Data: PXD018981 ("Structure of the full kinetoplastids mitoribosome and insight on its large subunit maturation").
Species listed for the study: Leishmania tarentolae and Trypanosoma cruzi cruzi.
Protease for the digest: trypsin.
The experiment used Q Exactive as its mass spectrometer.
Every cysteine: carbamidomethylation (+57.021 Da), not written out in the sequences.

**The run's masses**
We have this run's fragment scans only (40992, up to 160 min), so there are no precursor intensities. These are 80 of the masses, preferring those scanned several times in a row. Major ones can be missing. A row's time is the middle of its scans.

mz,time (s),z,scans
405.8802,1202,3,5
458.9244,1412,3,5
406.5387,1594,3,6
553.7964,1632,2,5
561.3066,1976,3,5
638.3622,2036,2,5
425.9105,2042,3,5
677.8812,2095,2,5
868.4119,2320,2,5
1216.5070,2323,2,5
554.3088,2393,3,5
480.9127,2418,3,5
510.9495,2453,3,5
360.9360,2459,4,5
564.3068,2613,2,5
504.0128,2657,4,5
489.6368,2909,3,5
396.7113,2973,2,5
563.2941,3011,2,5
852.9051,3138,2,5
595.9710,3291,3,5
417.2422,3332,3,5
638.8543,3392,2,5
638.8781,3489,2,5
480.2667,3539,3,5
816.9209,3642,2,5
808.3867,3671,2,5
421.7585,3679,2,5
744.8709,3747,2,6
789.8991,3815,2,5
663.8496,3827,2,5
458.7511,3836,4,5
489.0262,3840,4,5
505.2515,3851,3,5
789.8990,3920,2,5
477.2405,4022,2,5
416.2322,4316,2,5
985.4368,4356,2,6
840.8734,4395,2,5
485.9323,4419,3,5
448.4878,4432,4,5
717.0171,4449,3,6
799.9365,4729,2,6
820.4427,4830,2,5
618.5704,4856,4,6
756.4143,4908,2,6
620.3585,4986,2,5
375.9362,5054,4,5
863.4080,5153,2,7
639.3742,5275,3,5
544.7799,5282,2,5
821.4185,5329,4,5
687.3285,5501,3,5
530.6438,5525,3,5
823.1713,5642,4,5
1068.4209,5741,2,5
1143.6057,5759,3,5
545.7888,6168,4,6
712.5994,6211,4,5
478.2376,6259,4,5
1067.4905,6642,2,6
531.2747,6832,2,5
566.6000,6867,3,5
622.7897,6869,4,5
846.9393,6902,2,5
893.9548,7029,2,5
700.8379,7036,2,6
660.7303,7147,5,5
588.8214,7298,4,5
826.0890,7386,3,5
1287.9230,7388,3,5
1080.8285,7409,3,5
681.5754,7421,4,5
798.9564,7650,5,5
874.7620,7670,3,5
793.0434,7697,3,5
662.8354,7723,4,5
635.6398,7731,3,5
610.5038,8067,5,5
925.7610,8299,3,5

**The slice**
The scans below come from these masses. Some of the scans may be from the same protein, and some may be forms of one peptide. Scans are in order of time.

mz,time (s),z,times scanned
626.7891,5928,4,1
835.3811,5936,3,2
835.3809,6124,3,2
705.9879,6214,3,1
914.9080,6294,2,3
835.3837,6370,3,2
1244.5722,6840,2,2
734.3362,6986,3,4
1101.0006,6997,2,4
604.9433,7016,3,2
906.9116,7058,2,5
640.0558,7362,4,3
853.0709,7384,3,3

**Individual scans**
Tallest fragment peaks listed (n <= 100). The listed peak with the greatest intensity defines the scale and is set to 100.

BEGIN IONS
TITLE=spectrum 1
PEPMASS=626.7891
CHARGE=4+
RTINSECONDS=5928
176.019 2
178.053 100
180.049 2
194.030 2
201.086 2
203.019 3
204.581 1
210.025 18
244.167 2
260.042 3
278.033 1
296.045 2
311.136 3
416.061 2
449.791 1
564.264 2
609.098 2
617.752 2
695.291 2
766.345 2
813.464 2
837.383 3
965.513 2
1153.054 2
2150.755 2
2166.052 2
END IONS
Interpreted peaks: 837.383 is b(7) | 564.264 is b(4) | 766.345 is b(6) | 695.291 is b(5)
Match: MREFMAAEGIM[Oxidation]SEDQLNKMEK
Probability: 30%
Other candidates: MREFMAAEGIMSEDQLNKM[Oxidation]EK [30%]
Positional isomers that this scan does not fully resolve.
Source protein: pyruvate dehydrogenase (acetyl-transferring) (LtaPh_1813400, A0A640KF87), if the peptide is right

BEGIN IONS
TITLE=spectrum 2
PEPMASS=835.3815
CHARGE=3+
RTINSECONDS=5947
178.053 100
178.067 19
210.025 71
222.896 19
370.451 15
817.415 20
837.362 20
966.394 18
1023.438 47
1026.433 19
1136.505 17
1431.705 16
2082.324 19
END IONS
Interpreted peaks: 1023.438 is b(9) | 837.362 is b(7) | 1136.505 is b(10)
Match: MREFMAAEGIMSEDQLNKM[Oxidation]EK
Probability: 40%
Other candidates: MREFMAAEGIM[Oxidation]SEDQLNKMEK [15%]
Positional isomers that this scan does not fully resolve.
Source protein: pyruvate dehydrogenase (acetyl-transferring) (LtaPh_1813400, A0A640KF87), if the peptide is right

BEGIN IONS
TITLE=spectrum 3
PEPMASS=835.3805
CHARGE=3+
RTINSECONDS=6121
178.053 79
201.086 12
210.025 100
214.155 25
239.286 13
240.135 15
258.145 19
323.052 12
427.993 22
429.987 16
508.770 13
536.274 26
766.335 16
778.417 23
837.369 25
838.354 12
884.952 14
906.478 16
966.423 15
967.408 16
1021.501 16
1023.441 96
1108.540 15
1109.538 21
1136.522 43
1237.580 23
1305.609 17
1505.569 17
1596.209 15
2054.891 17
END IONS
Interpreted peaks: 1023.441 is b(9) | 1136.522 is b(10) | 837.369 is b(7) | 778.417 is y(6) | 1237.580 is y(10) | 258.145 is y(2)-18 | 906.478 is y(7) | 1021.501 is y(8) | 766.335 is b(6) | 966.423 is b(8)
Match: MREFMAAEGIMSEDQLNKM[Oxidation]EK
Probability: 90%
Source protein: pyruvate dehydrogenase (acetyl-transferring) (LtaPh_1813400, A0A640KF87)

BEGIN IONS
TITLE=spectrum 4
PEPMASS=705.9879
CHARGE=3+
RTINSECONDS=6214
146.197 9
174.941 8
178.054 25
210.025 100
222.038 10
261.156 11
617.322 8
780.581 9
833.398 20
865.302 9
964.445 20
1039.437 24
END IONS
Interpreted peaks: 1039.437 is b(9) | 964.445 is y(8) | 833.398 is y(7) | 261.156 is y(2) | 617.322 is y(5)
Match: MREFM[Oxidation]AAEGIMSEDQLNK
Probability: 55%
Other candidates: M[Oxidation]REFMAAEGIMSEDQLNK [35%]
Positional isomers that this scan does not fully resolve.
Source protein: pyruvate dehydrogenase (acetyl-transferring) (LtaPh_1813400, A0A640KF87)

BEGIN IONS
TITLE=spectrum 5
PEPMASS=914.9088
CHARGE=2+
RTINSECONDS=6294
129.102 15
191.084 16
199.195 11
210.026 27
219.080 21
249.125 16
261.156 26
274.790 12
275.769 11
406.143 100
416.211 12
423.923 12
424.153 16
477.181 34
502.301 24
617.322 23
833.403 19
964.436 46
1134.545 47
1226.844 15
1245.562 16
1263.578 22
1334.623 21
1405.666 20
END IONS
Interpreted peaks: 406.143 is b(3)-18 | 1134.545 is y(10) | 964.436 is y(8) | 477.181 is b(4)-18 | 261.156 is y(2) | 502.301 is y(4) | 617.322 is y(5) | 1263.578 is y(11) | 219.080 is internal M[Oxidation]A | 1334.623 is y(12) | 1405.666 is y(13) | 833.403 is y(7) | 1245.562 is y(11)-18 | 424.153 is b(3) | 191.084 is internal M[Oxidation]A-28 | 249.125 is a(2) | 129.102 is y(1)-18
Match: EFM[Oxidation]AAEGIMSEDQLNK
Probability: 99%
Source protein: pyruvate dehydrogenase (acetyl-transferring) (LtaPh_1813400, A0A640KF87)

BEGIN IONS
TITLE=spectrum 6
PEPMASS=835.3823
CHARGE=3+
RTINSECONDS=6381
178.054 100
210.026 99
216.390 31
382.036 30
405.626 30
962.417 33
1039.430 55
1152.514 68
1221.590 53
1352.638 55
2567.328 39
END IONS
Interpreted peaks: 1152.514 is b(10) | 1039.430 is b(9) | 1352.638 is y(11) | 1221.590 is y(10) | 962.417 is y(17)-17^2+
Match: MREFM[Oxidation]AAEGIMSEDQLNKMEK
Probability: 35%
Other candidates: M[Oxidation]REFMAAEGIMSEDQLNKMEK [25%]
Positional isomers that this scan does not fully resolve.
Source protein: pyruvate dehydrogenase (acetyl-transferring) (LtaPh_1813400, A0A640KF87), if the peptide is right

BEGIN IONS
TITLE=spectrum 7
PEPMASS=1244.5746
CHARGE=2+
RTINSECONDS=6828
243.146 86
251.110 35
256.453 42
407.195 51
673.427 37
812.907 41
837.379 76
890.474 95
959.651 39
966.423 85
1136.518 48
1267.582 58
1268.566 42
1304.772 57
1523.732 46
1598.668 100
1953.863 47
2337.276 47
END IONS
Against scan 3, this peptide measures about 15.99 Da lighter. Shared peaks include scan 3's b(7), b(8) and b(10). Shifted by that mass: scan 3's y(7) to 890.474.
Interpreted peaks: 1598.668 is b(14) | 890.474 is y(7) | 243.146 is internal NK | 966.423 is b(8) | 837.379 is b(7) | 1267.582 is b(11) | 407.195 is y(3) | 1136.518 is b(10) | 1953.863 is b(17)
Match: MREFMAAEGIMSEDQLNKMEK
Probability: 90%
Source protein: pyruvate dehydrogenase (acetyl-transferring) (LtaPh_1813400, A0A640KF87)

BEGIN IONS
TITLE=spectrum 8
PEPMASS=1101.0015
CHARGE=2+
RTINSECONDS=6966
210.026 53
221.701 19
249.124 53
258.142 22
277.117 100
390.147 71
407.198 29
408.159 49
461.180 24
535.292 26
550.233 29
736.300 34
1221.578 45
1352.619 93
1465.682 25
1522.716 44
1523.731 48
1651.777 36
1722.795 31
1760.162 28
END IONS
Interpreted peaks: 277.117 is b(2) | 1352.619 is y(11) | 390.147 is b(3)-18 | 249.124 is a(2) | 408.159 is b(3) | 1523.731 is y(13) 13C | 1221.578 is y(10) | 1522.716 is y(13) | 1651.777 is y(14) | 736.300 is b(7) | 1722.795 is y(15) | 550.233 is b(5) | 407.198 is y(3) | 535.292 is y(4) | 1465.682 is y(12) | 461.180 is b(4)-18 | 258.142 is y(2)-18
Match: EFMAAEGIMSEDQLNKMEK
Probability: 99%
Source protein: pyruvate dehydrogenase (acetyl-transferring) (LtaPh_1813400, A0A640KF87)

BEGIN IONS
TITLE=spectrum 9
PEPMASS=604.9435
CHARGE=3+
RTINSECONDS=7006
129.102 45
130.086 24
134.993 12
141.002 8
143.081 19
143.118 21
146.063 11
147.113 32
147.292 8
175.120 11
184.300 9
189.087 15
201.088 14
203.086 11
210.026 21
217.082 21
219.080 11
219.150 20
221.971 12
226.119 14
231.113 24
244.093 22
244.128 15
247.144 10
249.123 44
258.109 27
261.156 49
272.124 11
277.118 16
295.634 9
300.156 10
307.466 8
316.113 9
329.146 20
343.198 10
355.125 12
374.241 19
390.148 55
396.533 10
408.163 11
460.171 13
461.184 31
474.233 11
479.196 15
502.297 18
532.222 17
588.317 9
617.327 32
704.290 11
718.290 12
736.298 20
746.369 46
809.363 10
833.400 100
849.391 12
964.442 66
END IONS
Relative to scan 5, this peptide measures about 15.99 Da lighter. Shared peaks include scan 5's y(2), y(4), y(5), y(7) and y(8). Shifted by that mass: that scan's b(3) to 408.163.
Interpreted peaks: 833.400 is y(7) | 964.442 is y(8) | 390.148 is b(3)-18 | 261.156 is y(2) | 746.369 is y(6) | 129.102 is y(1)-18 | 249.123 is a(2) | 617.327 is y(5) | 147.113 is y(1) | 461.184 is b(4)-18 | 258.109 is internal AEG | 130.086 is y(1)-17 | 244.093 is internal DQ | 217.082 is internal SE | 736.298 is b(7) | 329.146 is internal AAEG | 374.241 is y(3) | 143.081 is internal AA | 502.297 is y(4) | 532.222 is b(5)-18 | 277.118 is b(2) | 479.196 is b(4) | 189.087 is internal SE-28 | 244.128 is y(2)-17 | 201.088 is internal AE | 460.171 is internal SEDQ | 849.391 is b(8) | 718.290 is b(7)-18 | 203.086 is internal MA | 272.124 is internal AAE | 408.163 is b(3) | 219.080 is internal MS | 300.156 is internal EGI
Match: EFMAAEGIMSEDQLNK
Probability: 99%
Source protein: pyruvate dehydrogenase (acetyl-transferring) (LtaPh_1813400, A0A640KF87)

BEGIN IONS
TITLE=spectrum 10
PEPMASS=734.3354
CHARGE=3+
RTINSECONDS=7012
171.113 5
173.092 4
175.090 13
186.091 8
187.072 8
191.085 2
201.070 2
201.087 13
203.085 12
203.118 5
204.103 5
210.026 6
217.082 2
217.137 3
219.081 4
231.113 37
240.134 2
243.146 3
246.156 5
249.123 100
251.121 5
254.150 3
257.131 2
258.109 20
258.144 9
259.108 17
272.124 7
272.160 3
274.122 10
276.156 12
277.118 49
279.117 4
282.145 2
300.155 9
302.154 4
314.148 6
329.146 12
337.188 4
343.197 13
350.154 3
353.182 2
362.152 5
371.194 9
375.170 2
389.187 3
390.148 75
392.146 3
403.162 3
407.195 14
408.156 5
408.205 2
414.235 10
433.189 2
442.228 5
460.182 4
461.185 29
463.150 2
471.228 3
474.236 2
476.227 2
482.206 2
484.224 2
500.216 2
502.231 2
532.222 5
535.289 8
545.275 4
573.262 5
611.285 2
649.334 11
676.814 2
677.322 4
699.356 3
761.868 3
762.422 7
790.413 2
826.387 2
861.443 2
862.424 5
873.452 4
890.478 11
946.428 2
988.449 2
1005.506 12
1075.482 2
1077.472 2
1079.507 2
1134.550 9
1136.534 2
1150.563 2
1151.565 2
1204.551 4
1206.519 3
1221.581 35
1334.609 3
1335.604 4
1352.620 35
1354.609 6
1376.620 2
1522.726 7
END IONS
The same neutral mass as scan 8, at another charge. Shared peaks include scan 8's b(2), b(3), y(3), y(4), y(10), y(11) and y(13).
Interpreted peaks: 249.123 is a(2) | 390.148 is b(3)-18 | 277.118 is b(2) | 1221.581 is y(10) | 1352.620 is y(11) | 461.185 is b(4)-18 | 258.109 is internal AEG | 259.108 is b(2)-18 | 407.195 is y(3) | 175.090 is internal MA-28 | 201.087 is internal AE | 329.146 is internal AAEG | 203.085 is internal MA | 1005.506 is y(8) | 276.156 is y(2) | 649.334 is y(5) | 890.478 is y(7) | 274.122 is internal MAA | 258.144 is y(2)-18 | 1134.550 is y(9) | 300.155 is internal EGI | 371.194 is internal AEGI | 535.289 is y(4) | 187.072 is internal EG | 762.422 is y(6) | 272.124 is internal AAE | 1522.726 is y(13) | 204.103 is y(3)^2+ | 408.156 is b(3) | 251.121 is internal FM-28 | 532.222 is b(5)-18 | 171.113 is internal GI | 873.452 is y(7)-17 | 1335.604 is y(11)-17 | 302.154 is internal GIM | 1204.551 is y(10)-17 | 219.081 is internal MS | 173.092 is internal AE-28 | 279.117 is internal FM | 761.868 is y(13)^2+ | 1334.609 is y(11)-18 | 243.146 is internal NK | 389.187 is y(3)-18 | 350.154 is internal FMA | 282.145 is internal EGI-18 | 676.814 is y(11)^2+ | 191.085 is internal MS-28 | 463.150 is internal MSED | 217.082 is internal SE | 201.070 is internal MS-18 | 826.387 is y(14)^2+
Match: EFMAAEGIMSEDQLNKMEK
Probability: 99%
Source protein: pyruvate dehydrogenase (acetyl-transferring) (LtaPh_1813400, A0A640KF87)

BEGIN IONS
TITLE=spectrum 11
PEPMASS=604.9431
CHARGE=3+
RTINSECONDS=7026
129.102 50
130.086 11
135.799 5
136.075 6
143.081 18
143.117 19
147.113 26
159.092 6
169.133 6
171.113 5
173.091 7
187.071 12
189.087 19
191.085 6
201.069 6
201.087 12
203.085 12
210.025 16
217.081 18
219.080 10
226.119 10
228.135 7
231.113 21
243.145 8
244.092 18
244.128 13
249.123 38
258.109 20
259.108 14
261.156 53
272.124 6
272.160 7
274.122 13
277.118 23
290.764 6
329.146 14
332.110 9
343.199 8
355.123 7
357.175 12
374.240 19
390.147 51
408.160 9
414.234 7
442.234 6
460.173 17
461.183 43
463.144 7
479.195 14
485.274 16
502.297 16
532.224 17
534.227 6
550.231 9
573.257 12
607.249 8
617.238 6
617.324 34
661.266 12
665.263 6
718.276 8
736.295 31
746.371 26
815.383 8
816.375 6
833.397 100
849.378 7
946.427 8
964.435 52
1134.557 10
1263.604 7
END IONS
Same precursor as scan 9 and at about the same time. Recurring here: that scan's y(1), y(2), y(3), y(4), y(5), y(6), y(7) and y(8).
Interpreted peaks: 833.397 is y(7) | 261.156 is y(2) | 964.435 is y(8) | 390.147 is b(3)-18 | 129.102 is y(1)-18 | 461.183 is b(4)-18 | 249.123 is a(2) | 617.324 is y(5) | 736.295 is b(7) | 746.371 is y(6) | 147.113 is y(1) | 277.118 is b(2) | 258.109 is internal AEG | 189.087 is internal SE-28 | 374.240 is y(3) | 143.117 is internal GI-28 | 143.081 is internal AA | 217.081 is internal SE | 244.092 is internal DQ | 532.224 is b(5)-18 | 502.297 is y(4) | 485.274 is y(4)-17 | 259.108 is b(2)-18 | 479.195 is b(4) | 329.146 is internal AAEG | 274.122 is internal MAA | 244.128 is y(2)-17 | 357.175 is internal DQL | 201.087 is internal AE | 187.071 is internal EG | 661.266 is b(6)-18 | 203.085 is internal MA | 130.086 is y(1)-17 | 219.080 is internal MS | 1134.557 is y(10) | 550.231 is b(5) | 332.110 is internal SED | 408.160 is b(3) | 718.276 is b(7)-18 | 815.383 is y(7)-18 | 243.145 is y(2)-18 | 946.427 is y(8)-18 | 1263.604 is y(11) | 849.378 is b(8) | 173.091 is internal AE-28 | 228.135 is internal LN | 816.375 is y(7)-17 | 191.085 is internal MS-28 | 272.124 is internal AAE | 201.069 is internal MS-18 | 171.113 is internal GI
Match: EFMAAEGIMSEDQLNK
Probability: 99%
Source protein: pyruvate dehydrogenase (acetyl-transferring) (LtaPh_1813400, A0A640KF87)

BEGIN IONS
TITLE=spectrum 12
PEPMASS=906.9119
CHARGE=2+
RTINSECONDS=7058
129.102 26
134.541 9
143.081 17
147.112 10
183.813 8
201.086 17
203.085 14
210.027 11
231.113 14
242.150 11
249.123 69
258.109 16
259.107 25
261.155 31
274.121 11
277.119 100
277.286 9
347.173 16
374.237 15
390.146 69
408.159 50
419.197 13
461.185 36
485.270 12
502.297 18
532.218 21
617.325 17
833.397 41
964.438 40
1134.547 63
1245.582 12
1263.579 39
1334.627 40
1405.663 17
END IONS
Same neutral mass as scan 9, in a different charge state. Shared peaks include scan 9's b(3), y(1), y(2), y(3), y(4), y(5), y(7) and y(8).
Interpreted peaks: 277.119 is b(2) | 390.146 is b(3)-18 | 249.123 is a(2) | 1134.547 is y(10) | 408.159 is b(3) | 833.397 is y(7) | 964.438 is y(8) | 1334.627 is y(12) | 1263.579 is y(11) | 461.185 is b(4)-18 | 261.155 is y(2) | 129.102 is y(1)-18 | 259.107 is b(2)-18 | 532.218 is b(5)-18 | 502.297 is y(4) | 617.325 is y(5) | 1405.663 is y(13) | 201.086 is internal AE | 143.081 is internal AA | 258.109 is internal AEG | 374.237 is y(3) | 203.085 is internal MA | 485.270 is y(4)-17 | 1245.582 is y(11)-18 | 242.150 is internal QL | 274.121 is internal MAA | 147.112 is y(1)
Match: EFMAAEGIMSEDQLNK
Probability: 99%
Source protein: pyruvate dehydrogenase (acetyl-transferring) (LtaPh_1813400, A0A640KF87)

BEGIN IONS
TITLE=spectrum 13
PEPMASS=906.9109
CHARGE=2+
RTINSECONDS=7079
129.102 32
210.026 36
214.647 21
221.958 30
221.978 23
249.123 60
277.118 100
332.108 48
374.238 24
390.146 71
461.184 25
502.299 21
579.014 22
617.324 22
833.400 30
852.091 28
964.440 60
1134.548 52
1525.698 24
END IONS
The same neutral mass as scan 11, in a different charge state. The peaks in common include that scan's b(2), y(3), y(4), y(5), y(7), y(8) and y(10).
Interpreted peaks: 277.118 is b(2) | 390.146 is b(3)-18 | 249.123 is a(2) | 964.440 is y(8) | 1134.548 is y(10) | 332.108 is internal SED | 129.102 is y(1)-18 | 833.400 is y(7) | 461.184 is b(4)-18 | 374.238 is y(3) | 617.324 is y(5) | 502.299 is y(4)
Match: EFMAAEGIMSEDQLNK
Probability: 90%
Source protein: pyruvate dehydrogenase (acetyl-transferring) (LtaPh_1813400, A0A640KF87)

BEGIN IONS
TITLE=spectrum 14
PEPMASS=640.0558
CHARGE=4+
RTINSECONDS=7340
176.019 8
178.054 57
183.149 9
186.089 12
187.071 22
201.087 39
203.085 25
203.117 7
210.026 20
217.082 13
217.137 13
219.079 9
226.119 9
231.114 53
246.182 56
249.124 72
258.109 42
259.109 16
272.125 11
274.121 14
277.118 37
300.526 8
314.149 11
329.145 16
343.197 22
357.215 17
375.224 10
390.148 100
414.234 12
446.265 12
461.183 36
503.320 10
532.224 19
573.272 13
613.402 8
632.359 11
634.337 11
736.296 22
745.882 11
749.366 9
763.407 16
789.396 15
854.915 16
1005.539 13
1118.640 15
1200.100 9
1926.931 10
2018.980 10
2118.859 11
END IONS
Compared with scan 8, the neutral mass is about 356.21 Da heavier. The peaks in common include scan 8's b(2) and b(7). Shifted by that mass: scan 8's y(3) to 763.407 (y(6) here).
Interpreted peaks: 390.148 is b(3)-18 | 249.124 is a(2) | 246.182 is y(2) | 258.109 is internal AEG | 201.087 is internal AE | 277.118 is b(2) | 461.183 is b(4)-18 | 203.085 is internal MA | 736.296 is b(7) | 187.071 is internal EG | 532.224 is b(5)-18 | 357.215 is y(3)-18 | 329.145 is internal AAEG | 763.407 is y(6) | 259.109 is b(2)-18 | 854.915 is y(14)^2+ | 789.396 is y(13)^2+ | 274.121 is internal MAA | 1005.539 is y(8) | 217.082 is internal SE | 745.882 is y(12)^2+ | 632.359 is y(5) | 272.125 is internal AAE | 375.224 is y(3) | 503.320 is y(4) | 219.079 is internal MS
Match: EFMAAEGIMSEDQLNKMEKEVK
Probability: 99%
Source protein: pyruvate dehydrogenase (acetyl-transferring) (LtaPh_1813400, A0A640KF87)

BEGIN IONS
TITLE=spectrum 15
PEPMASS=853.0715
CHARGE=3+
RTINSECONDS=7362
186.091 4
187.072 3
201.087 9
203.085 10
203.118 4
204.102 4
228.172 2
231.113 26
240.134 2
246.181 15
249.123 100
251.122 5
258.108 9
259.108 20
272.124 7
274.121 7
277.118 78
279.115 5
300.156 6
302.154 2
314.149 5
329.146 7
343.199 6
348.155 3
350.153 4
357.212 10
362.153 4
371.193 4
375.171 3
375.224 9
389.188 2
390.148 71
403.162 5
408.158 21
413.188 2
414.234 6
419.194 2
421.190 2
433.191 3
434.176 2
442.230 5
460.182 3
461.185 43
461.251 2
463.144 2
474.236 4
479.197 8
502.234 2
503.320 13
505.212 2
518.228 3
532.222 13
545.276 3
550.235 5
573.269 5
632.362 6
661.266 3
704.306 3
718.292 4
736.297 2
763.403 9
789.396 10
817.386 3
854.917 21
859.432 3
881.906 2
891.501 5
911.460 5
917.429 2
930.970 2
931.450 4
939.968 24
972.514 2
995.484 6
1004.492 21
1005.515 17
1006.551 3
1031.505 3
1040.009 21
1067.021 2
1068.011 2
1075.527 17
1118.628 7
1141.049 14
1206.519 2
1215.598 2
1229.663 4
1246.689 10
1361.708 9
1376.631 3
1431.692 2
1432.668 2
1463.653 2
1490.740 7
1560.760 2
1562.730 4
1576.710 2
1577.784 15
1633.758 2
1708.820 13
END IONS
Same neutral mass as scan 14, at another charge and at about the same time. The peaks in common include scan 14's b(7), y(2), y(3), y(4), y(5), y(6), y(13)^2+ and y(14)^2+.
Interpreted peaks: 249.123 is a(2) | 277.118 is b(2) | 390.148 is b(3)-18 | 461.185 is b(4)-18 | 939.968 is y(16)^2+ | 1040.009 is y(18)^2+ | 408.158 is b(3) | 854.917 is y(14)^2+ | 1004.492 is y(17)^2+ | 259.108 is b(2)-18 | 1075.527 is y(19)^2+ | 1577.784 is y(13) | 246.181 is y(2) | 1141.049 is y(20)^2+ | 1708.820 is y(14) | 532.222 is b(5)-18 | 503.320 is y(4) | 789.396 is y(13)^2+ | 357.212 is y(3)-18 | 203.085 is internal MA | 1246.689 is y(10) | 258.108 is internal AEG | 763.403 is y(6) | 201.087 is internal AE | 375.224 is y(3) | 1361.708 is y(11) | 479.197 is b(4) | 1118.628 is y(9) | 274.121 is internal MAA | 272.124 is internal AAE | 329.146 is internal AAEG | 1490.740 is y(12) | 995.484 is y(17)-18^2+ | 632.362 is y(5) | 300.156 is internal EGI | 403.162 is internal MAAE | 550.235 is b(5) | 251.122 is internal FM-28 | 891.501 is y(7) | 911.460 is y(15)^2+ | 279.115 is internal FM | 371.193 is internal AEGI | 1229.663 is y(10)-17 | 931.450 is y(16)-17^2+ | 350.153 is internal FMA | 718.292 is b(7)-18 | 661.266 is b(6)-18 | 518.228 is internal MEKE | 1031.505 is y(18)-17^2+ | 187.072 is internal EG | 930.970 is y(16)-18^2+ | 736.297 is b(7) | 421.190 is internal FMAA | 389.188 is internal KME | 228.172 is y(2)-18 | 1067.021 is y(19)-17^2+ | 1560.760 is y(13)-17 | 302.154 is internal GIM
Match: EFMAAEGIMSEDQLNKMEKEVK
Probability: 99%
Source protein: pyruvate dehydrogenase (acetyl-transferring) (LtaPh_1813400, A0A640KF87)

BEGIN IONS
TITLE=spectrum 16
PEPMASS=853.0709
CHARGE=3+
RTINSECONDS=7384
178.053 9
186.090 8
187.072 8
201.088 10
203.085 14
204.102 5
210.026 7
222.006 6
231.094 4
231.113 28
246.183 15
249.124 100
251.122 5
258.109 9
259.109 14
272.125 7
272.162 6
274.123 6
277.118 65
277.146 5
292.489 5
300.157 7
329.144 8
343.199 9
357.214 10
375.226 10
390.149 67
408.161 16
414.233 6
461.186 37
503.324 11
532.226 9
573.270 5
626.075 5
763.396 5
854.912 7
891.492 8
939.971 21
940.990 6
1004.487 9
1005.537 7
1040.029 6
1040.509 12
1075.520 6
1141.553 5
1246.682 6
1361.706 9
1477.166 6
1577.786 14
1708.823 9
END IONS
Same precursor as scan 15 and at about the same time. Recurring here: that scan's y(11), y(13), y(14), y(14)^2+, y(16)^2+, y(17)^2+, y(18)^2+ and y(19)^2+.
Interpreted peaks: 249.124 is a(2) | 390.149 is b(3)-18 | 277.118 is b(2) | 461.186 is b(4)-18 | 939.971 is y(16)^2+ | 408.161 is b(3) | 246.183 is y(2) | 1577.786 is y(13) | 259.109 is b(2)-18 | 203.085 is internal MA | 503.324 is y(4) | 375.226 is y(3) | 201.088 is internal AE | 357.214 is y(3)-18 | 1708.823 is y(14) | 258.109 is internal AEG | 532.226 is b(5)-18 | 1004.487 is y(17)^2+ | 1361.706 is y(11) | 329.144 is internal AAEG | 891.492 is y(7) | 187.072 is internal EG | 300.157 is internal EGI | 854.912 is y(14)^2+ | 1005.537 is y(8) | 272.125 is internal AAE | 274.123 is internal MAA | 1246.682 is y(10) | 1040.029 is y(18)^2+ | 1075.520 is y(19)^2+ | 763.396 is y(6)
Match: EFMAAEGIMSEDQLNKMEKEVK
Probability: 99%
Source protein: pyruvate dehydrogenase (acetyl-transferring) (LtaPh_1813400, A0A640KF87)

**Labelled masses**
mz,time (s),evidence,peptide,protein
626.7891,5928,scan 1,MREFMAAEGIM[Oxidation]SEDQLNKMEK (only a guess),"pyruvate dehydrogenase (acetyl-transferring) (A0A640KF87), if the peptide is right"
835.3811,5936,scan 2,MREFMAAEGIMSEDQLNKM[Oxidation]EK (only a guess),"pyruvate dehydrogenase (acetyl-transferring) (A0A640KF87), if the peptide is right"
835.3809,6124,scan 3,MREFMAAEGIMSEDQLNKM[Oxidation]EK,pyruvate dehydrogenase (acetyl-transferring) (A0A640KF87)
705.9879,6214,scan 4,MREFM[Oxidation]AAEGIMSEDQLNK (site uncertain),pyruvate dehydrogenase (acetyl-transferring) (A0A640KF87)
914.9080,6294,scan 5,EFM[Oxidation]AAEGIMSEDQLNK,pyruvate dehydrogenase (acetyl-transferring) (A0A640KF87)
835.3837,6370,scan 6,MREFM[Oxidation]AAEGIMSEDQLNKMEK (only a guess),"pyruvate dehydrogenase (acetyl-transferring) (A0A640KF87), if the peptide is right"
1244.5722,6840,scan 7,MREFMAAEGIMSEDQLNKMEK,pyruvate dehydrogenase (acetyl-transferring) (A0A640KF87)
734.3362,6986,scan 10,EFMAAEGIMSEDQLNKMEK,pyruvate dehydrogenase (acetyl-transferring) (A0A640KF87)
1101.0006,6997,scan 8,EFMAAEGIMSEDQLNKMEK,pyruvate dehydrogenase (acetyl-transferring) (A0A640KF87)
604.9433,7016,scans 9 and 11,EFMAAEGIMSEDQLNK,pyruvate dehydrogenase (acetyl-transferring) (A0A640KF87)
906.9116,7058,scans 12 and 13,EFMAAEGIMSEDQLNK,pyruvate dehydrogenase (acetyl-transferring) (A0A640KF87)
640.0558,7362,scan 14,EFMAAEGIMSEDQLNKMEKEVK,pyruvate dehydrogenase (acetyl-transferring) (A0A640KF87)
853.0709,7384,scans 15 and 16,EFMAAEGIMSEDQLNKMEKEVK,pyruvate dehydrogenase (acetyl-transferring) (A0A640KF87)

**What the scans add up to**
- Scans 3, 4, 5, 7, 8, 9, 10, 11, 12, 13, 14, 15 and 16: 5 peptides of pyruvate dehydrogenase (acetyl-transferring) (LtaPh_1813400, A0A640KF87). These scans cover residues 311-334 of its 378 residues. Scans 1, 2 and 6 may belong here too.